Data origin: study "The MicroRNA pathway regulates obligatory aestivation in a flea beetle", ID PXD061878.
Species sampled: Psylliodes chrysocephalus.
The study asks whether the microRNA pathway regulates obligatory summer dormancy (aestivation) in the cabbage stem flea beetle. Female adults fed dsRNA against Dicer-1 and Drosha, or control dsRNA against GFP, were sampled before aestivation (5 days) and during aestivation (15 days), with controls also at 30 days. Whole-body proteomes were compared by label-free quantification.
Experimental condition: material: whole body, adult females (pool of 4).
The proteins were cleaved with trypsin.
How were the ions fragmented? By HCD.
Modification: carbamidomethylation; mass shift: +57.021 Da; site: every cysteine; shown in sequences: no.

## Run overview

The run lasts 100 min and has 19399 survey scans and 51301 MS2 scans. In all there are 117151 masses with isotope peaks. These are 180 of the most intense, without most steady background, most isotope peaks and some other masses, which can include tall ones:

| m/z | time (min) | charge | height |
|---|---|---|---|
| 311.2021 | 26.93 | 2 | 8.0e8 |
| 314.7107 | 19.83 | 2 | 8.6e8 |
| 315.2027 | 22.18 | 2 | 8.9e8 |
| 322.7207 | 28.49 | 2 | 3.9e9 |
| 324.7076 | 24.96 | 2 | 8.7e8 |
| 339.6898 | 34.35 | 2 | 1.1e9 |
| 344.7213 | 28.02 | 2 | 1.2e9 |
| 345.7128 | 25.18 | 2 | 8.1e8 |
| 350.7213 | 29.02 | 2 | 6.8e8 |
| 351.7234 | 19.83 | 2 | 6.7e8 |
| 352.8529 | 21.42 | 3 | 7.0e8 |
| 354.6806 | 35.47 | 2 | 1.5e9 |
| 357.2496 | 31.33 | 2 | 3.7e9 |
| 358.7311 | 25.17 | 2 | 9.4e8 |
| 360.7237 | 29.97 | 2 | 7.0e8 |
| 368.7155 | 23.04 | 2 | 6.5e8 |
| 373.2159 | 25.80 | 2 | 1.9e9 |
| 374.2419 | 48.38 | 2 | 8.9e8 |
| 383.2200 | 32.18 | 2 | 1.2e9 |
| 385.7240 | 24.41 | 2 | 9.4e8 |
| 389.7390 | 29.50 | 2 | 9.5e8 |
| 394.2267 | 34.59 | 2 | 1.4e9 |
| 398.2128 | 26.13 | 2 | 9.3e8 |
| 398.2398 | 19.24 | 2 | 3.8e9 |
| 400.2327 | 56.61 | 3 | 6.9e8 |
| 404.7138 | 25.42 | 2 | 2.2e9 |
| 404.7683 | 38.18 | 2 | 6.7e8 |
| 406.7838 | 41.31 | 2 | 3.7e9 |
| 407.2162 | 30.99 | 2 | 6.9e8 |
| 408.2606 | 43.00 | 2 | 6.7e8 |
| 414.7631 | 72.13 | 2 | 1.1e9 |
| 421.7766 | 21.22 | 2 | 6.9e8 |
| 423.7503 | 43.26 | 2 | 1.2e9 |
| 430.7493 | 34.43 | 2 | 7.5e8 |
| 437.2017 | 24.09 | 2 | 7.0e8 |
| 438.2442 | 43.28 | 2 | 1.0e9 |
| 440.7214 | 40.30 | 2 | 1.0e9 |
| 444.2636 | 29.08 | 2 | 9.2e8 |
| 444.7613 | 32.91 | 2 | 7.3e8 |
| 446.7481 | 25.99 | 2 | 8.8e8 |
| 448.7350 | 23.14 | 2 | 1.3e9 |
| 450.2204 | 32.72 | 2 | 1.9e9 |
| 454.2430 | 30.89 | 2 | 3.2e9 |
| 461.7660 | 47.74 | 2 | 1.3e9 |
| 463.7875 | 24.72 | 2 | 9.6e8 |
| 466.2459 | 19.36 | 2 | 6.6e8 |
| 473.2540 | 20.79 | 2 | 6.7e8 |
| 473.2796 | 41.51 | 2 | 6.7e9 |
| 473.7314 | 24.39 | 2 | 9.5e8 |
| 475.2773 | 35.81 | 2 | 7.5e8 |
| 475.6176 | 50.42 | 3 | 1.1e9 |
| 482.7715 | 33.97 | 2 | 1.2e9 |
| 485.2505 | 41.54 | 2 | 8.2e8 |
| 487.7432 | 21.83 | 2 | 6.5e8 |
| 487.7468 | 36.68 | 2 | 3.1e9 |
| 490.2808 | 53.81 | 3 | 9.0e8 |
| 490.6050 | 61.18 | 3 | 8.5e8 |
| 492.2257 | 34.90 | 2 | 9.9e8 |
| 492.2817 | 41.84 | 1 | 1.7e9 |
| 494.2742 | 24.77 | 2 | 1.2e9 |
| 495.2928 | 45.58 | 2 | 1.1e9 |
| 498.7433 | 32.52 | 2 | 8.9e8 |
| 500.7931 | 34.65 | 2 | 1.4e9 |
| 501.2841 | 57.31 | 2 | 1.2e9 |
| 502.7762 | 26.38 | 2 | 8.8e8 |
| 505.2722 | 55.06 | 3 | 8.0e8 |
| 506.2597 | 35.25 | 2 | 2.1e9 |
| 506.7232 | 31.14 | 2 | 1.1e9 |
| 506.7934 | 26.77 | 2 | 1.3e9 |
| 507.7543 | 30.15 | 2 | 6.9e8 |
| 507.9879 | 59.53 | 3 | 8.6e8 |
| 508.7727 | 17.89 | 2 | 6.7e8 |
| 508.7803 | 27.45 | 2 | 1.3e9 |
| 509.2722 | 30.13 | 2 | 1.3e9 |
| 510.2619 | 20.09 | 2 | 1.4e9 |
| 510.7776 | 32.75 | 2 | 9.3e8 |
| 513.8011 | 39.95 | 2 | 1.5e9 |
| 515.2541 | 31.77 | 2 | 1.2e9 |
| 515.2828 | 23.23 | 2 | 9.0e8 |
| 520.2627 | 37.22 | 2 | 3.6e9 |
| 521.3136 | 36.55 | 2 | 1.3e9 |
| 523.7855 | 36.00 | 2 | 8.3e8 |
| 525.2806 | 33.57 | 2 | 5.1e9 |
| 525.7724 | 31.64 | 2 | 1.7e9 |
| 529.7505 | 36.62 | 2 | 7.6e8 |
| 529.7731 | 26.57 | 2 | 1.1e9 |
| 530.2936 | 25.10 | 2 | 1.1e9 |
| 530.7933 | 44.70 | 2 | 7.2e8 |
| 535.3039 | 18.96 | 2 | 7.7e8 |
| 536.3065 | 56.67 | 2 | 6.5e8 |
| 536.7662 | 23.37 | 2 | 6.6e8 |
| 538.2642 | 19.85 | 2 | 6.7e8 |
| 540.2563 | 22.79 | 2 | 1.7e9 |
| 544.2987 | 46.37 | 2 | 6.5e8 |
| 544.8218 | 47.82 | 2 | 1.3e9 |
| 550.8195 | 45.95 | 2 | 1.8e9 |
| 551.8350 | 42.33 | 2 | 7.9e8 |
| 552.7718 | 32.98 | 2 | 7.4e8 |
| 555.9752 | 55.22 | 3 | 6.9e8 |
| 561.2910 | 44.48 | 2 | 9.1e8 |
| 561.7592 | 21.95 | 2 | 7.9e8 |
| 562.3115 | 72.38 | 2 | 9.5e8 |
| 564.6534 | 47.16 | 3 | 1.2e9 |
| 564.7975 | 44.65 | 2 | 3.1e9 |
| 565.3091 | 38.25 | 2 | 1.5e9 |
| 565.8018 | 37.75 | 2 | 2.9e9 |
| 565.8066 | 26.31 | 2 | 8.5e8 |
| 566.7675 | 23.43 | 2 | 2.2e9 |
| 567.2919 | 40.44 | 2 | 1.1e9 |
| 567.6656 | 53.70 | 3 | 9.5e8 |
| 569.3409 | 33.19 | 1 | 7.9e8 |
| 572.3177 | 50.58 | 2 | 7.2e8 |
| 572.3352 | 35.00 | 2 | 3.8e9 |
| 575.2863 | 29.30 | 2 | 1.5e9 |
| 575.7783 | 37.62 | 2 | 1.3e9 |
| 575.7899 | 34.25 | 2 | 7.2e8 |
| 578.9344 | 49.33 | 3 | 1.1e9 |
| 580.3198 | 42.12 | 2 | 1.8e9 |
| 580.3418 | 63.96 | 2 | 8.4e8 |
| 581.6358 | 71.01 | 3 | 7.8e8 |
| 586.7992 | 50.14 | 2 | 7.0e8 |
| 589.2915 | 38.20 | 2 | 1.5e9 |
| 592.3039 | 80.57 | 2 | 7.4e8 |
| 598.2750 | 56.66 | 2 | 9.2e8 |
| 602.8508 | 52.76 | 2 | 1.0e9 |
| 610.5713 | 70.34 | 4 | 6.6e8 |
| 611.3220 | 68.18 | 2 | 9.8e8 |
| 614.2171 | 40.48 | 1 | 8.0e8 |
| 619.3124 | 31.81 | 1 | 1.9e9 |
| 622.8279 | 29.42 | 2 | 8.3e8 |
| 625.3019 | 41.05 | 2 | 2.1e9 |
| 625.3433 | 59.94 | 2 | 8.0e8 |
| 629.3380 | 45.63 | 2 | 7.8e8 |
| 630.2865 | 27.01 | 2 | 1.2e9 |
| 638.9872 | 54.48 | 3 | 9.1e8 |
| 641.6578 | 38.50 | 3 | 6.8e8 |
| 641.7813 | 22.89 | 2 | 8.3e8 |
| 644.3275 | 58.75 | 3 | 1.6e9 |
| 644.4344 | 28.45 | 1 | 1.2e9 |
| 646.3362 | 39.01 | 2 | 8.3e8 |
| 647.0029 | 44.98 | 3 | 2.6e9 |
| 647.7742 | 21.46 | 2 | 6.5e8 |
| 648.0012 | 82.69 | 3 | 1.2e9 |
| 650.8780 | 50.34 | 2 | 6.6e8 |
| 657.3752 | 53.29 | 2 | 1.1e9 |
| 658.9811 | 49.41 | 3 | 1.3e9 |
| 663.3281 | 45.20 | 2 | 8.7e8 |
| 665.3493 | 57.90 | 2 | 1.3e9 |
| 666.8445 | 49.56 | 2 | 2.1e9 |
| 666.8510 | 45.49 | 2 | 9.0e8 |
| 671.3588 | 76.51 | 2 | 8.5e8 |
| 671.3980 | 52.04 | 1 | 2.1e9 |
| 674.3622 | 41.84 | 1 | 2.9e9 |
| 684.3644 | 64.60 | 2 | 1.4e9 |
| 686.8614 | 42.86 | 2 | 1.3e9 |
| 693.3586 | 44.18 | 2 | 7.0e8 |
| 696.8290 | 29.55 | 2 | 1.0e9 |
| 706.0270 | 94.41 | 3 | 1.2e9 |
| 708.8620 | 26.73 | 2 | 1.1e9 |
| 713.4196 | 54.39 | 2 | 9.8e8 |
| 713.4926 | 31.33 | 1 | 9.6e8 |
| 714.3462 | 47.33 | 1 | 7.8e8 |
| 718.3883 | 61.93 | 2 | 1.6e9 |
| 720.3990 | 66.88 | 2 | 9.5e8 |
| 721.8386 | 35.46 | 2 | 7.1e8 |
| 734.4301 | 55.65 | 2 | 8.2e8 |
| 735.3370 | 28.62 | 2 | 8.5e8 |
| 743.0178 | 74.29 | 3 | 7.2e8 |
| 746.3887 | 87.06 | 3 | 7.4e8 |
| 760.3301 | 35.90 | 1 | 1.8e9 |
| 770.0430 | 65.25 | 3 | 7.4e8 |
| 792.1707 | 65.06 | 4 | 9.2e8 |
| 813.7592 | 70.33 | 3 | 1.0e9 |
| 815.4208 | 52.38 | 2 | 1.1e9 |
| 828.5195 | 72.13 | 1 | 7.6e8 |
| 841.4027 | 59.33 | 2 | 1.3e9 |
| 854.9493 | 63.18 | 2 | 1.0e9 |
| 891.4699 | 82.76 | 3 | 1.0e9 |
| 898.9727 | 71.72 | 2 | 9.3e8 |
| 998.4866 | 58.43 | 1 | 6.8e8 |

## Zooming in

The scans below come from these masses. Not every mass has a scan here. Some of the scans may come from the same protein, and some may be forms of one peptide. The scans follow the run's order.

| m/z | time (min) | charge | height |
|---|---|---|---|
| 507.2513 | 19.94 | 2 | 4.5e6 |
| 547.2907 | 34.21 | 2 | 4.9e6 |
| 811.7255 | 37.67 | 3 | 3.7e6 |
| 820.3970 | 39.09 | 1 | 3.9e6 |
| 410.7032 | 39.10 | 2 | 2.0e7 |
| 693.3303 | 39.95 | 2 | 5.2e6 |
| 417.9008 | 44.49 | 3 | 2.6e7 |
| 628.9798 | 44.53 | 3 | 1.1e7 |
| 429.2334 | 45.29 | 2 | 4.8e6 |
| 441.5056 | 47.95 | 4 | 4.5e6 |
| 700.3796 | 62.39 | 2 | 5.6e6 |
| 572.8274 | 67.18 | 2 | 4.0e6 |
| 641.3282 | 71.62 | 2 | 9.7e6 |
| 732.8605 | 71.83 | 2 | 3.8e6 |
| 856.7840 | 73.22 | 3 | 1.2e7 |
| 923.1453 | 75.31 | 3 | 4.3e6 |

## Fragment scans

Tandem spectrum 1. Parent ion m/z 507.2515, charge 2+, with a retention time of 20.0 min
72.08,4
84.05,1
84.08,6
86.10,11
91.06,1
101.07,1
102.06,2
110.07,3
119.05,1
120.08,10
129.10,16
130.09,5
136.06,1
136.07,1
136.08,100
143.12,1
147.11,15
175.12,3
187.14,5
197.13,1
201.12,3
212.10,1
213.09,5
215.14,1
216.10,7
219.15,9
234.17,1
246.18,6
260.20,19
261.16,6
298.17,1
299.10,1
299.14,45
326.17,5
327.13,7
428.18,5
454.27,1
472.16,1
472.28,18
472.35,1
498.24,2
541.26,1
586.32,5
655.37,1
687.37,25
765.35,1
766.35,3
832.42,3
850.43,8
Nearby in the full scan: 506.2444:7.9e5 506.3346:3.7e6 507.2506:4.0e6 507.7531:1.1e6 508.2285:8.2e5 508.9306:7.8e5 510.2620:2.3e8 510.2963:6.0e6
ID: YYTNPDIK (high, 99%)
Source protein: Tetraspanin (PSYICH_LOCUS15397, A0A9P0GL36)
Interpreted peaks: 84.08 imm. K-NH3; 86.10 imm. L/I; 129.10 y1-H2O+; 130.09 y1-NH3+; 136.08 imm. Y; 147.11 y1+; 212.10 int(NP); 213.09 int(PD); 216.10 int(TN); 260.20 y2+; 299.14 a2+; 326.17 int(PDI); 327.13 b2+; 428.18 b3+; 454.27 y4-H2O+; 472.28 y4+; 498.24 prec-H2O++; 586.32 y5+; 687.37 y6+; 832.42 y7-H2O+; 850.43 y7+

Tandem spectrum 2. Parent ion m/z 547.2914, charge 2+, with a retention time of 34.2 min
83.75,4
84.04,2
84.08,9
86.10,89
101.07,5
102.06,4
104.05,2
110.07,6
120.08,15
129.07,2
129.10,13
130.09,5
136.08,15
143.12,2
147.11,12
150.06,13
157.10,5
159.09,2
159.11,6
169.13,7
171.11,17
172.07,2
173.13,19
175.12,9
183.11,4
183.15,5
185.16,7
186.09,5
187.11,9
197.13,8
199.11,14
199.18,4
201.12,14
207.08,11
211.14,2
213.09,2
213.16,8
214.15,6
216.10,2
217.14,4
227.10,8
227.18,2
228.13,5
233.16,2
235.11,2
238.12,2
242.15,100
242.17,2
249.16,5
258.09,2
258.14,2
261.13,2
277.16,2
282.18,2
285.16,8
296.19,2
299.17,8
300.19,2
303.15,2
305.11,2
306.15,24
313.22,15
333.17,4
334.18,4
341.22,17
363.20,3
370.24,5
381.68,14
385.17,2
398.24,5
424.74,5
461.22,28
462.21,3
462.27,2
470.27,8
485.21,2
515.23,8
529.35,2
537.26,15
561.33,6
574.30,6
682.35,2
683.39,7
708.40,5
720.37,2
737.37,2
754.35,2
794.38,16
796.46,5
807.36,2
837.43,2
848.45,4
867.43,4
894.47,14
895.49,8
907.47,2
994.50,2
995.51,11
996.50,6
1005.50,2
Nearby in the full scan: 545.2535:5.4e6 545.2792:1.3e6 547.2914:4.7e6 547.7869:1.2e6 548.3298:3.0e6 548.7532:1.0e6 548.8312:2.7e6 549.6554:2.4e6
ID: VSIGYLPCGK (high, 99%)
Source protein: GTP cyclohydrolase 1 (PSYICH_LOCUS7958, A0A9P0CPS0)
Interpreted peaks: 84.08 imm. K-NH3; 86.10 imm. L/I; 129.10 y1-H2O+; 130.09 y1-NH3+; 136.08 imm. Y; 147.11 y1+; 159.11 a2+; 187.11 b2+; 258.14 int(SIG); 282.18 b3-H2O+; 300.19 b3+; 334.18 int(IGY); 461.22 y4+; 574.30 y5+; 737.37 y6+; 794.38 y7+; 907.47 y8+; 994.50 y9+

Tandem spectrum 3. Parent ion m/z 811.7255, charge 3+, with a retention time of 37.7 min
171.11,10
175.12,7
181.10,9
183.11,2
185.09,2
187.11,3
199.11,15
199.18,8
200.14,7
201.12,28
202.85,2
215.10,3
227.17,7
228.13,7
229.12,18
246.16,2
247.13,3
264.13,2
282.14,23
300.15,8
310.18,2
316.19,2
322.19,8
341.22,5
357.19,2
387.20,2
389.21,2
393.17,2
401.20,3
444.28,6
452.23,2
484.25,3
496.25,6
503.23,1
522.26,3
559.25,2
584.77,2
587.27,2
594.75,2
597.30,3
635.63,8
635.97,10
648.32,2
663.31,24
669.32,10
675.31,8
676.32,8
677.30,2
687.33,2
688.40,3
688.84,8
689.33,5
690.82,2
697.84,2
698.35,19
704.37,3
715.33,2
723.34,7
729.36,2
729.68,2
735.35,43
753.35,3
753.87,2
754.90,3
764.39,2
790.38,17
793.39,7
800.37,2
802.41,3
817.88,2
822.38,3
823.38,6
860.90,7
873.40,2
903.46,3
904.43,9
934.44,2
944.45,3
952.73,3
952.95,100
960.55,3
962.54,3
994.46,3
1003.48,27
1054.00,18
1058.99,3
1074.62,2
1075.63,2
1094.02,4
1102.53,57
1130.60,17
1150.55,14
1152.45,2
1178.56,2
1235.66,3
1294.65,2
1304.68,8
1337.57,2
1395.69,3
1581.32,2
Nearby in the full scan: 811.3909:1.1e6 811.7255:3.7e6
ID: VEPTTPSSQEPTREELEAEFR picked at isotope +1 (high, 99%)
Source protein: Neuromodulin (PSYICH_LOCUS7898, A0A9P0CZP7)
Interpreted peaks: 171.11 int(PT-CO); 175.12 y1+; 181.10 int(PT-H2O); 185.09 int(PS); 199.11 int(PT); 201.12 a2+; 229.12 b2+; 282.14 int(PTT-H2O); 300.15 int(PTT); 322.19 y2+; 387.20 int(TRE); 484.25 int(EPTR); 503.23 y8-NH3++; 522.26 y4+; 688.84 y11++; 735.35 y19+++; 764.39 y6+; 860.90 y14++; 904.43 y15++; 944.45 y16-NH3++; 952.95 y16++; 994.46 y17-H2O++; 1003.48 y17++; 1054.00 y18++; 1094.02 y19-NH3++; 1102.53 y19++; 1178.56 y9+

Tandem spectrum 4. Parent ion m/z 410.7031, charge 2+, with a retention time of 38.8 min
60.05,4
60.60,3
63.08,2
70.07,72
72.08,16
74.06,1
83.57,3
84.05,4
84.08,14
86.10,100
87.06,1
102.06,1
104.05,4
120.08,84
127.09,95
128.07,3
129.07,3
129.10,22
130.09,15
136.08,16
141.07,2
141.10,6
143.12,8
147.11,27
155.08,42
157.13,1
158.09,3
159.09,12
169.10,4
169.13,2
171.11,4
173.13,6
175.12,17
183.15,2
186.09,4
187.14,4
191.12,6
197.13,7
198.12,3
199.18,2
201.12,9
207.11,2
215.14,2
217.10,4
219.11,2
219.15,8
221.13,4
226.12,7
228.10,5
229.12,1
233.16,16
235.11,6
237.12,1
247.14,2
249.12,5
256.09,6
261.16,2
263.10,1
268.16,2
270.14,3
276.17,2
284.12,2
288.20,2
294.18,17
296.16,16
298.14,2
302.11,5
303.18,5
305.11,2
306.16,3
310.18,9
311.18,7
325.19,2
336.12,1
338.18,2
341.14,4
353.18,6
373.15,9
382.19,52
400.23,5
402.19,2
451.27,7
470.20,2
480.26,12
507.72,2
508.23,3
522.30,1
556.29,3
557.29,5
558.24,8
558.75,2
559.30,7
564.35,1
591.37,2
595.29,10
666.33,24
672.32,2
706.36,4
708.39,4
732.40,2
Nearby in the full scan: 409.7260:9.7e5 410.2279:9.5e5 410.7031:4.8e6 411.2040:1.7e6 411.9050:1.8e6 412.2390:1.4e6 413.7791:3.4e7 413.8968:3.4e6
ID: GPADWFK (high, 99%)
Source protein: Tetraspanin (PSYICH_LOCUS15397, A0A9P0GL36)
Interpreted peaks: 70.07 imm. P; 84.08 imm. K-NH3; 120.08 imm. F; 127.09 a2+; 129.10 y1-H2O+; 130.09 y1-NH3+; 141.10 int(PA-CO); 147.11 y1+; 155.08 b2+; 159.09 imm. W; 169.10 int(PA); 198.12 a3+; 226.12 b3+; 276.17 y2-H2O+; 284.12 int(PAD); 294.18 y2+; 302.11 int(DW); 341.14 b4+; 373.15 int(ADW); 382.19 y6++; 402.19 prec-NH3++; 470.20 int(PADW); 480.26 y3+; 595.29 y4+; 666.33 y5+

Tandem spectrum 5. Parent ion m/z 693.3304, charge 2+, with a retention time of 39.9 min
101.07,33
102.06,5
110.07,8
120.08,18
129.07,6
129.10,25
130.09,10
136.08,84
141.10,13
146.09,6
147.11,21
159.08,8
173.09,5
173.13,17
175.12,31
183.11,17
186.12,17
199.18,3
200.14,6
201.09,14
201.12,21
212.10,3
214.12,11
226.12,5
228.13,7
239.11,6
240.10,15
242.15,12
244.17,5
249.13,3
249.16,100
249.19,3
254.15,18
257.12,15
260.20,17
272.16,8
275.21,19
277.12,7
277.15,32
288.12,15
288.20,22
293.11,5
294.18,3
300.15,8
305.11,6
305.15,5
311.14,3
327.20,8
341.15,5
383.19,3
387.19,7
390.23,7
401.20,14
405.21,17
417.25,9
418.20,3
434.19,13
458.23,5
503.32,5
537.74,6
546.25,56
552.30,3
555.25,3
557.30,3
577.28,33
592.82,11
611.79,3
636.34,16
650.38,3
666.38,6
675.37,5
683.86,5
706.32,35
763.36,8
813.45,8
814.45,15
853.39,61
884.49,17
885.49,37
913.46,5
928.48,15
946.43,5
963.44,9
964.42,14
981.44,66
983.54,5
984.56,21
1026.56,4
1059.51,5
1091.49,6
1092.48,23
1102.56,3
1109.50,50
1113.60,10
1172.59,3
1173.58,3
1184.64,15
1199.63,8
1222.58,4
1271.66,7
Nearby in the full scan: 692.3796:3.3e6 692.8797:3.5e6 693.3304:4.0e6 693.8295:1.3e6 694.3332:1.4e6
ID: YLQQFECELR (high, 99%)
Source protein: Alanine--glyoxylate aminotransferase 2, mitochondrial (PSYICH_LOCUS6162, A0A9P0CSQ7)
Interpreted peaks: 101.07 imm. Q; 102.06 imm. E; 120.08 imm. F; 136.08 imm. Y; 175.12 y1+; 242.15 int(LQ); 249.16 a2+; 257.12 int(QQ); 277.12 int(FE); 277.15 b2+; 288.20 y2+; 405.21 b3+; 417.25 y3+; 546.25 y8-H2O++; 555.25 y8++; 577.28 y4+; 611.79 y9++; 706.32 y5+; 853.39 y6+; 963.44 y7-H2O+; 964.42 y7-NH3+; 981.44 y7+; 1091.49 y8-H2O+; 1092.48 y8-NH3+; 1109.50 y8+; 1222.58 y9+
Another precursor seems to contribute: LSAEVAFYLDKK (2+), giving 147.11 y1+; 201.12 b2+; 275.21 y2+; 390.23 y3+; 401.20 b4+; 503.32 y4+; 666.38 y5+; 813.45 y6+; 884.49 y7+

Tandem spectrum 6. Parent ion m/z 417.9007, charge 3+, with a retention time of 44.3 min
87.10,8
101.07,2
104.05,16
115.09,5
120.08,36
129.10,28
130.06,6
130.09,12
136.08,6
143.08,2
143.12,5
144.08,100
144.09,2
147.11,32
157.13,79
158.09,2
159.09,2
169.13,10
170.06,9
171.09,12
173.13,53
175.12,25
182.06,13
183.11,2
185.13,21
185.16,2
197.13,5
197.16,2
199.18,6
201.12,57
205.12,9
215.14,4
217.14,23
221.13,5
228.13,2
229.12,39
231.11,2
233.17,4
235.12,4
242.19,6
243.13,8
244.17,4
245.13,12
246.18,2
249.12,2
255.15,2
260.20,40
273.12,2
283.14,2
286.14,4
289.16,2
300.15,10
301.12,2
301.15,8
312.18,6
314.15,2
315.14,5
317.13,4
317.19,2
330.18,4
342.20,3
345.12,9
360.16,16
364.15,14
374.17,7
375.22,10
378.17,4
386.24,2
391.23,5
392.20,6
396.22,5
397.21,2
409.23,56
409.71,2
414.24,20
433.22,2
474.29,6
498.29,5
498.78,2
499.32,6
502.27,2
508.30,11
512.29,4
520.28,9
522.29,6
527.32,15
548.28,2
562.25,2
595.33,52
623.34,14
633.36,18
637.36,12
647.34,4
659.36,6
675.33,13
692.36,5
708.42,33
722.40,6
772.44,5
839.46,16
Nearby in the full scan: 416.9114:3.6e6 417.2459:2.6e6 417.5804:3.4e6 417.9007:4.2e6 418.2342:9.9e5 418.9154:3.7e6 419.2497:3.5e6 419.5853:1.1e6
ID: ALDLMLSVPHR (high, 99%)
Source protein: Obscurin (PSYICH_LOCUS8494, A0A9P0GAI6)
Interpreted peaks: 104.05 imm. M; 157.13 a2+; 158.09 y1-NH3+; 175.12 y1+; 185.13 b2+; 205.12 y3++; 289.16 y5-H2O++; 300.15 b3+; 312.18 y2+; 342.20 int(LDL); 360.16 int(DLM); 392.20 y3-NH3+; 409.23 y3+; 508.30 y4+; 595.33 y5+; 708.42 y6+; 839.46 y7+
Another precursor seems to contribute: KGDLIVTFDIK (3+), giving 147.11 y1+; 260.20 y2+; 301.15 b3+; 375.22 y3+; 414.24 b4+; 522.29 y4+; 527.32 b5+; 623.34 y5+; 722.40 y6+

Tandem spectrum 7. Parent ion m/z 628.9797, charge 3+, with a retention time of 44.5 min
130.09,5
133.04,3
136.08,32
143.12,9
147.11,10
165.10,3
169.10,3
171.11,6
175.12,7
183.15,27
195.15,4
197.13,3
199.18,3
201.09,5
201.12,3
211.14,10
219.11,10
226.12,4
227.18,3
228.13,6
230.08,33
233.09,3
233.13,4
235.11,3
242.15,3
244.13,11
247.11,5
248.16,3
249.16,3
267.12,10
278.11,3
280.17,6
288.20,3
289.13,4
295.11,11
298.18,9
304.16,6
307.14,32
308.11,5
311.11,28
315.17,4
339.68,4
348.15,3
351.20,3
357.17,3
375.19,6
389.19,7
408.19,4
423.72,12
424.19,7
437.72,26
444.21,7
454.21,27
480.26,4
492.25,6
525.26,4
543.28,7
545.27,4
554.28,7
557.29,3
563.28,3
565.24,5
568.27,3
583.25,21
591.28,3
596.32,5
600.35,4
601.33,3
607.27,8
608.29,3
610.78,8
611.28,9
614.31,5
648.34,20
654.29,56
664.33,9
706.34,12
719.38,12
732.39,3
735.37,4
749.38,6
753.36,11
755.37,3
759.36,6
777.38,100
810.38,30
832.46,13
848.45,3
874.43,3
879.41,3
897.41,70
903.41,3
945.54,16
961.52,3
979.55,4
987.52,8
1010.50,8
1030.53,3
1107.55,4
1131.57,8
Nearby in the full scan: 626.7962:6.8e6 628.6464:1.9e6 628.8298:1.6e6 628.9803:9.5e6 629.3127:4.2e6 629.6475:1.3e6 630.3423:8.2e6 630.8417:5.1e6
ID: unknown

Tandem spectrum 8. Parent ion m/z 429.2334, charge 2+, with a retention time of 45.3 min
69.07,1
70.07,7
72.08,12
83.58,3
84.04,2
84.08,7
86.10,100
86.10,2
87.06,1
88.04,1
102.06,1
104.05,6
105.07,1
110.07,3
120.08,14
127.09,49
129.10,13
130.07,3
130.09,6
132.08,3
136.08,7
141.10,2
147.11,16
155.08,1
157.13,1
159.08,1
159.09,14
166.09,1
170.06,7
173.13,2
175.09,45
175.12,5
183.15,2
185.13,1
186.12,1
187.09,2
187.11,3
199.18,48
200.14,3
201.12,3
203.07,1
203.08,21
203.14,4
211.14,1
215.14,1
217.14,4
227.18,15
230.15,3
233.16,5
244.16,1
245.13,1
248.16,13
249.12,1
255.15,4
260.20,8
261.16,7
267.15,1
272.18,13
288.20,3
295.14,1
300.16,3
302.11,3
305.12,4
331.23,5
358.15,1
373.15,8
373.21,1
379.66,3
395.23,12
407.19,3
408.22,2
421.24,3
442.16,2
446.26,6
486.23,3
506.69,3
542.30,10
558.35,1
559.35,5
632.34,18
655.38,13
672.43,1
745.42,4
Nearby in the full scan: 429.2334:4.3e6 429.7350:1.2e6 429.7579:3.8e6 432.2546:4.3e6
ID: AMLFFTK (high, 99%)
Source protein: GTP cyclohydrolase 1 (PSYICH_LOCUS7958, A0A9P0CPS0)
Interpreted peaks: 84.08 imm. K-NH3; 86.10 imm. L/I; 104.05 imm. M; 120.08 imm. F; 129.10 y1-H2O+; 130.09 y1-NH3+; 147.11 y1+; 175.09 a2+; 203.08 b2+; 217.14 int(ML-CO); 230.15 y2-H2O+; 233.16 int(LF-CO); 245.13 int(ML); 248.16 y2+; 249.12 int(FT); 261.16 int(LF); 267.15 int(FF-CO); 295.14 int(FF); 395.23 y3+; 542.30 y4+; 655.38 y5+

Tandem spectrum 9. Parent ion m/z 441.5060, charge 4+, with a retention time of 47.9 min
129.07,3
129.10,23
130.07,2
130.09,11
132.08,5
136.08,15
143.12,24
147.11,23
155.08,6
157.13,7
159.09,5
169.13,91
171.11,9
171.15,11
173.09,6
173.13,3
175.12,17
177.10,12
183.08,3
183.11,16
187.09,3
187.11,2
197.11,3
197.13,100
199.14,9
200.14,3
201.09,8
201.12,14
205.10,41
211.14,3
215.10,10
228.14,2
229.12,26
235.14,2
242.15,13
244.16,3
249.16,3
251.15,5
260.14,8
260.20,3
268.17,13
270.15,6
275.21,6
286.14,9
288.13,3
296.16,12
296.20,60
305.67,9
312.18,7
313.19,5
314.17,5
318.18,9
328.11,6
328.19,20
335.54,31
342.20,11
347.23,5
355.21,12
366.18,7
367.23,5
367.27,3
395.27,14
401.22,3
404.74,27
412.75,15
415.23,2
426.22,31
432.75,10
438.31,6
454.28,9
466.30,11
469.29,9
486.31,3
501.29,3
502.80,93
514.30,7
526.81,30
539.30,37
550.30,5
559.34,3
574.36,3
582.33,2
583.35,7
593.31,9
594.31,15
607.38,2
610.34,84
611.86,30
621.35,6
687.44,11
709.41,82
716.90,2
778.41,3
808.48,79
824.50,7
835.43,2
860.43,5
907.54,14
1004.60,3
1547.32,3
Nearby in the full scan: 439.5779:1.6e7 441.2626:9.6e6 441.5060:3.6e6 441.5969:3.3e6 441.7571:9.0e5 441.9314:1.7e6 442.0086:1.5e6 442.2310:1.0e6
ID: no reliable match
A peptide near this m/z would explain some peaks: FGIPVVVAINHR (3+), giving 175.12 y1+; 205.10 b2+; 312.18 y2+; 318.18 b3+; 415.23 b4+; 426.22 y3+; 514.30 b5+; 539.30 y4+; 610.34 y5+; 709.41 y6+; 808.48 y7+; 907.54 y8+; 1004.60 y9+

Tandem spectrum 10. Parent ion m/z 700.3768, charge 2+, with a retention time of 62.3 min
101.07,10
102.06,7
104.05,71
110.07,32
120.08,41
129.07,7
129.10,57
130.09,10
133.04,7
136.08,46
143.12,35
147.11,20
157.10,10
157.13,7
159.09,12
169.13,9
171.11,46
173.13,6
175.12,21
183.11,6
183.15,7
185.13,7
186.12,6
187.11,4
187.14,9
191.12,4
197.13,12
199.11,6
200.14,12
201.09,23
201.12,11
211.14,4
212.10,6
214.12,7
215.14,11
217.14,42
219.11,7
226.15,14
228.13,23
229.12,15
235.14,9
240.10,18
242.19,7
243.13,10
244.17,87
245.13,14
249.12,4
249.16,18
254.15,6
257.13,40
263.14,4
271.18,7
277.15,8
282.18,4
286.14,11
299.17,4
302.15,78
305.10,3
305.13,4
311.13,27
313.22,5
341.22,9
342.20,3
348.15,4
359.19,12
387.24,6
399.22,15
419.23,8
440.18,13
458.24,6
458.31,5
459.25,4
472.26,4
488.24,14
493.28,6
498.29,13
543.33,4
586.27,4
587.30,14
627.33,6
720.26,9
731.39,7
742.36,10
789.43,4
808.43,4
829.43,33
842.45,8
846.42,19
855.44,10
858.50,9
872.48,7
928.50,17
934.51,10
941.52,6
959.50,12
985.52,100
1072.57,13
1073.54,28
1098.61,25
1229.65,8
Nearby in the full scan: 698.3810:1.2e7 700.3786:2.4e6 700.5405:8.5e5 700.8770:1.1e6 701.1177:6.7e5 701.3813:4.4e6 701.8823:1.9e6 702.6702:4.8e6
ID: GLMIGVELVEDPK (high, 99%)
Source protein: Alanine--glyoxylate aminotransferase 2, mitochondrial (PSYICH_LOCUS6162, A0A9P0CSQ7)
Interpreted peaks: 102.06 imm. E; 104.05 imm. M; 129.10 y1-H2O+; 130.09 y1-NH3+; 143.12 a2+; 147.11 y1+; 171.11 b2+; 226.15 y2-H2O+; 244.17 y2+; 286.14 int(GVE); 302.15 b3+; 342.20 int(VEL); 359.19 y3+; 399.22 int(IGVE); 472.26 b5+; 488.24 y4+; 587.30 y5+; 829.43 y7+; 928.50 y8+; 985.52 y9+; 1098.61 y10+; 1229.65 y11+

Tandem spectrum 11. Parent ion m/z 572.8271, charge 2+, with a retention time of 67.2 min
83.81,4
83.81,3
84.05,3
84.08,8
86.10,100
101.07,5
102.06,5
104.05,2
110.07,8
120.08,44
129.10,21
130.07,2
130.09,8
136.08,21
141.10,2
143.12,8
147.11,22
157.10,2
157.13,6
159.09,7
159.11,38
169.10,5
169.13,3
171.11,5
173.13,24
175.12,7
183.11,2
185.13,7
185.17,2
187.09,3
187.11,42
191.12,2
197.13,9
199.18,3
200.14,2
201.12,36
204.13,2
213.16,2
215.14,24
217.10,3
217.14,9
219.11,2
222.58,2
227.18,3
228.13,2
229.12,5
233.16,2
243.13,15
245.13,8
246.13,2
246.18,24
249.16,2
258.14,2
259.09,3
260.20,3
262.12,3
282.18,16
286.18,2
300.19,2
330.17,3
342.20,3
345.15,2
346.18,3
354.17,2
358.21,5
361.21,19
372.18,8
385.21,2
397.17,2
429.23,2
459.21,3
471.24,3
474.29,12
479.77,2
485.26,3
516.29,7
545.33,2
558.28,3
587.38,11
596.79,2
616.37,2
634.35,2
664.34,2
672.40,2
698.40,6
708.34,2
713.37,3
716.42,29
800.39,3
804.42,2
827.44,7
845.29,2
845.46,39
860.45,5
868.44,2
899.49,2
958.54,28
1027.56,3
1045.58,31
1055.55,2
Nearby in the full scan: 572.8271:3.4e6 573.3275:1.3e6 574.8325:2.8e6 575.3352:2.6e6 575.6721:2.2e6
ID: VSLEELLDVK (high, 99%)
Source protein: Protein odr-4 homolog (PSYICH_LOCUS6390, A0A9P0CM15)
Interpreted peaks: 84.05 imm. E-H2O; 84.08 imm. K-NH3; 86.10 imm. L/I; 102.06 imm. E; 129.10 y1-H2O+; 130.09 y1-NH3+; 147.11 y1+; 159.11 a2+; 169.10 b2-H2O+; 173.13 int(SL-CO); 183.11 int(SL-H2O); 187.11 b2+; 199.18 int(LL-CO); 201.12 int(SL); 215.14 int(LE-CO); 227.18 int(LL); 229.12 int(LD); 243.13 int(LE); 246.18 y2+; 259.09 int(EE); 282.18 b3-H2O+; 300.19 b3+; 330.17 int(SLE); 342.20 int(LLD); 354.17 int(LEE-H2O); 361.21 y3+; 372.18 int(LEE); 429.23 b4+; 459.21 int(SLEE); 471.24 int(ELLD); 474.29 y4+; 479.77 y8++; 485.26 int(LEEL); 558.28 b5+; 587.38 y5+; 716.42 y6+; 845.46 y7+; 958.54 y8+; 1027.56 y9-H2O+; 1045.58 y9+

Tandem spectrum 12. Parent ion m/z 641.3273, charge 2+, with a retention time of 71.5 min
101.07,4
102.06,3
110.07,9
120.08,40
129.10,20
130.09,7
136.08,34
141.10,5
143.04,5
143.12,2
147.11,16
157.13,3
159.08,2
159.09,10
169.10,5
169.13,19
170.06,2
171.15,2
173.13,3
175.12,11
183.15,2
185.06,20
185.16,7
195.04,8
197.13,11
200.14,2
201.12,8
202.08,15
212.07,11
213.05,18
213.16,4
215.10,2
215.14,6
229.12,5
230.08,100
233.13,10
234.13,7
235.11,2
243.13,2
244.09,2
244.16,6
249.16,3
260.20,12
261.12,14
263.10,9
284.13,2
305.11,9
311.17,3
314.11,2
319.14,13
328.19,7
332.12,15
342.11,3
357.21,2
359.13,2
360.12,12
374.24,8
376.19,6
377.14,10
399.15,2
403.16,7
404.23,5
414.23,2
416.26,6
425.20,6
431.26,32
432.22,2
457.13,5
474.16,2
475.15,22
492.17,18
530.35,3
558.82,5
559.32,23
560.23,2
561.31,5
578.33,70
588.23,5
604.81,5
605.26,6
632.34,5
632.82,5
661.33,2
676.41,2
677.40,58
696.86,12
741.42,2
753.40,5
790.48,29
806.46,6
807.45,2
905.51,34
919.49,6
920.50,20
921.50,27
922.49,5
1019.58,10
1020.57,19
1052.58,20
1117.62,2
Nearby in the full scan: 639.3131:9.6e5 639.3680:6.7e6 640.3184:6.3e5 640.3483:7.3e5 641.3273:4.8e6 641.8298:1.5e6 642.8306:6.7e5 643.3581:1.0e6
ID: DNFDLVFGNLK (high, 99%)
Source protein: Obscurin (PSYICH_LOCUS8494, A0A9P0GAI6)
Interpreted peaks: 120.08 imm. F; 129.10 y1-H2O+; 130.09 y1-NH3+; 147.11 y1+; 185.16 int(LV-CO); 201.12 int(DL-CO); 202.08 a2+; 212.07 b2-H2O+; 213.05 b2-NH3+; 213.16 int(LV); 229.12 int(DL); 230.08 b2+; 235.11 int(FD-CO); 260.20 y2+; 263.10 int(FD); 319.14 int(FGN); 328.19 int(DLV); 357.21 y3-NH3+; 359.13 b3-H2O+; 360.12 b3-NH3+; 374.24 y3+; 376.19 int(FDL); 377.14 b3+; 414.23 y4-NH3+; 431.26 y4+; 474.16 b4-H2O+; 475.15 b4-NH3+; 492.17 b4+; 561.31 y5-NH3+; 578.33 y5+; 588.23 b5-NH3+; 605.26 b5+; 632.82 prec-NH3++; 677.40 y6+; 790.48 y7+; 905.51 y8+; 1052.58 y9+

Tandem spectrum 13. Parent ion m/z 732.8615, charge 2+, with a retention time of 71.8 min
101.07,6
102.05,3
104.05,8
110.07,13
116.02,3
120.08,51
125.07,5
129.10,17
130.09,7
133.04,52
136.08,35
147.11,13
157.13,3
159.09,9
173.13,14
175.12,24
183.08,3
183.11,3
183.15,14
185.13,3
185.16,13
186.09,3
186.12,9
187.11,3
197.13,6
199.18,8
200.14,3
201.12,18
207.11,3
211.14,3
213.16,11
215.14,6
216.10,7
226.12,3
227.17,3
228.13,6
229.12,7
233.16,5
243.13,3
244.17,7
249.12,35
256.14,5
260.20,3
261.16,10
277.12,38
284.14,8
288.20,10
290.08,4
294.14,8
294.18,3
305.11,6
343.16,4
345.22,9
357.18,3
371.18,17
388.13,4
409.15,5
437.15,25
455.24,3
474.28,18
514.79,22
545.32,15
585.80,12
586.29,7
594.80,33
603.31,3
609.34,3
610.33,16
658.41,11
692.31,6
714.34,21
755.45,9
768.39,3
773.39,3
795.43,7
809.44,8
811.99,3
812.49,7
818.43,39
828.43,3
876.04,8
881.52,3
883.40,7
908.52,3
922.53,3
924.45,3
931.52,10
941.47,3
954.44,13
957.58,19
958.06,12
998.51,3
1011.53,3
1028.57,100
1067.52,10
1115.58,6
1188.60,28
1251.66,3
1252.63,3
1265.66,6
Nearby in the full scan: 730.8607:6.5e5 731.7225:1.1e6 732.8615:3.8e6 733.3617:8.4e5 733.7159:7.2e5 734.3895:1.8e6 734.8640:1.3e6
ID: FECPICLAWLR (high, 99%)
Source protein: TNF receptor-associated factor 6 (PSYICH_LOCUS13326, A0A9P0D9V2)
Interpreted peaks: 102.05 imm. E; 120.08 imm. F; 133.04 imm. C(cam); 157.13 int(LA-CO); 159.09 imm. W; 175.12 y1+; 183.15 int(PI-CO); 185.13 int(LA); 211.14 int(PI); 249.12 a2+; 277.12 b2+; 288.20 y2+; 290.08 int(EC); 371.18 int(CPI); 409.15 a3+; 437.15 b3+; 474.28 y3+; 514.79 y8++; 545.32 y4+; 586.29 y9-NH3++; 594.80 y9++; 658.41 y5+; 818.43 y6+; 931.52 y7+; 1011.53 y8-NH3+; 1028.57 y8+; 1188.60 y9+

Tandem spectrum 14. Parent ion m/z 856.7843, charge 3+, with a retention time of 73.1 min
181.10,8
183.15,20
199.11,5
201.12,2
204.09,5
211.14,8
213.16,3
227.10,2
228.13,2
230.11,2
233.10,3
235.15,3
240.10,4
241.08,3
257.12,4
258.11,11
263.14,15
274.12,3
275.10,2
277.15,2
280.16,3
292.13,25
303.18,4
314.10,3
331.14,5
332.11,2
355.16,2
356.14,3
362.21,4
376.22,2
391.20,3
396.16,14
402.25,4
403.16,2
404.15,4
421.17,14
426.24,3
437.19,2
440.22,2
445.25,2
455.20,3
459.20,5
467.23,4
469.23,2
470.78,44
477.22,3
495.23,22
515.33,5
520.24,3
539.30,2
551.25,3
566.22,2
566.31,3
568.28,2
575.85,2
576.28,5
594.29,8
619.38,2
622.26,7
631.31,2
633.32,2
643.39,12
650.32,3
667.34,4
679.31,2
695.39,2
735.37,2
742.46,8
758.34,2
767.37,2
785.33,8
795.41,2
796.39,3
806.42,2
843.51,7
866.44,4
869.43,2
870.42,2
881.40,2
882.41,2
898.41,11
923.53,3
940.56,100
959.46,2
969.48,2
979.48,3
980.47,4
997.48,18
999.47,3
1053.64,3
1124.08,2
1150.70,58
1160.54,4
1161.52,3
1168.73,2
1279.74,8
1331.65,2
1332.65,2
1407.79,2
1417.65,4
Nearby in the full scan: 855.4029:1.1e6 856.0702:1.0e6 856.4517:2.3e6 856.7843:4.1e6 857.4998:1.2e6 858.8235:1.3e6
ID: none found
A peptide near this m/z would explain some peaks: MAQQYYLVYQEPIPTVQLVQR (3+), giving 303.18 y2+; 331.14 b3+; 402.25 y3+; 459.20 b4+; 515.33 y4+; 622.26 b5+; 643.39 y5+; 742.46 y6+; 785.33 b6+; 843.51 y7+; 898.41 b7+; 940.56 y8+; 997.48 b8+; 1053.64 y9+; 1150.70 y10+; 1160.54 b9+; 1279.74 y11+; 1407.79 y12+; 1417.65 b11+

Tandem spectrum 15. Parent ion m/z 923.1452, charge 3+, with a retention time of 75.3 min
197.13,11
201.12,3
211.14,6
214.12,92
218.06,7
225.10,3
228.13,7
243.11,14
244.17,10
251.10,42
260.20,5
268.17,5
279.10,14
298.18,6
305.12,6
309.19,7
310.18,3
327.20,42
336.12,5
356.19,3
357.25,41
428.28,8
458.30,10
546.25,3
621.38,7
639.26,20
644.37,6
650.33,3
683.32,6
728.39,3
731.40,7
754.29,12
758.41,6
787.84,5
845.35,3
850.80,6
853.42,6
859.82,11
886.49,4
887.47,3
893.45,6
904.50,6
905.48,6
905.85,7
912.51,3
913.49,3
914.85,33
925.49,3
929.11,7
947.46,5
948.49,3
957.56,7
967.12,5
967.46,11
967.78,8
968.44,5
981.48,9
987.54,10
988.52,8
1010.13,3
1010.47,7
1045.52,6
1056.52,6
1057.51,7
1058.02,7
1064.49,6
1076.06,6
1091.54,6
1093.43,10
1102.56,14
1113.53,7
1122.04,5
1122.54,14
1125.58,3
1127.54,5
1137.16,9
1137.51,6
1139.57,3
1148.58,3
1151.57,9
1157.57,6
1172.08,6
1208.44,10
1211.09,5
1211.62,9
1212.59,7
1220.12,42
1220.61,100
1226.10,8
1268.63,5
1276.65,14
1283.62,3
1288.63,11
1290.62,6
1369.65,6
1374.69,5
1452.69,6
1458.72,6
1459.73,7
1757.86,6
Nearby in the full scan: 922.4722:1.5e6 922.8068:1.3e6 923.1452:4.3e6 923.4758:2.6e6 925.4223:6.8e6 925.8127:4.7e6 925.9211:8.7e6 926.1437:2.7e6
ID: unidentified

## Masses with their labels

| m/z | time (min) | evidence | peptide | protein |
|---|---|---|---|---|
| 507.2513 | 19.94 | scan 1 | YYTNPDIK | Tetraspanin (A0A9P0GL36) |
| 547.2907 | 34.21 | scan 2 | VSIGYLPCGK | GTP cyclohydrolase 1 (A0A9P0CPS0) |
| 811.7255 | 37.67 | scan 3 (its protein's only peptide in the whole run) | VEPTTPSSQEPTREELEAEFR picked at isotope +1 | Neuromodulin (A0A9P0CZP7) (rests on one peptide) |
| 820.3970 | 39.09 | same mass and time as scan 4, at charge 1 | GPADWFK | Tetraspanin (A0A9P0GL36) |
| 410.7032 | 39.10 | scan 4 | GPADWFK | Tetraspanin (A0A9P0GL36) |
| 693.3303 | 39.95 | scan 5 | YLQQFECELR | Alanine--glyoxylate aminotransferase 2, mitochondrial (A0A9P0CSQ7) |
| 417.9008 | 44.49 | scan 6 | ALDLMLSVPHR | Obscurin (A0A9P0GAI6) |
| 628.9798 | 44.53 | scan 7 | unassigned | - |
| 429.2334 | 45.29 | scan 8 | AMLFFTK | GTP cyclohydrolase 1 (A0A9P0CPS0) |
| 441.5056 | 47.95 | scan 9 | unassigned | - |
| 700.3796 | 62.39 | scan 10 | GLMIGVELVEDPK | Alanine--glyoxylate aminotransferase 2, mitochondrial (A0A9P0CSQ7) |
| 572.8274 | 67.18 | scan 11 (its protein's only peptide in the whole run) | VSLEELLDVK | Protein odr-4 homolog (A0A9P0CM15) (rests on one peptide) |
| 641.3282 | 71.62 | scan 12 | DNFDLVFGNLK | Obscurin (A0A9P0GAI6) |
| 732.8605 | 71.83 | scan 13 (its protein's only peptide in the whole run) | FECPICLAWLR | TNF receptor-associated factor 6 (A0A9P0D9V2) (rests on one peptide) |
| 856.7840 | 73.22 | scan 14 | unassigned | - |
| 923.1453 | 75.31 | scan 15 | unassigned | - |

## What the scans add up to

- Scans 1 and 4: 2 peptides of Tetraspanin (PSYICH_LOCUS15397, A0A9P0GL36). These scans cover residues 125-132 and 149-155 of its 274 residues.
- Scans 2 and 8: 2 peptides of GTP cyclohydrolase 1 (PSYICH_LOCUS7958, A0A9P0CPS0). These scans cover residues 106-112 and 157-166 of its 256 residues.
- Scans 5 and 10: 2 peptides of Alanine--glyoxylate aminotransferase 2, mitochondrial (PSYICH_LOCUS6162, A0A9P0CSQ7). These scans cover residues 233-242 and 403-415 of its 476 residues.
- Scans 6 and 12: 2 peptides of Obscurin (PSYICH_LOCUS8494, A0A9P0GAI6). These scans cover residues 180-190 and 303-313 of its 4074 residues.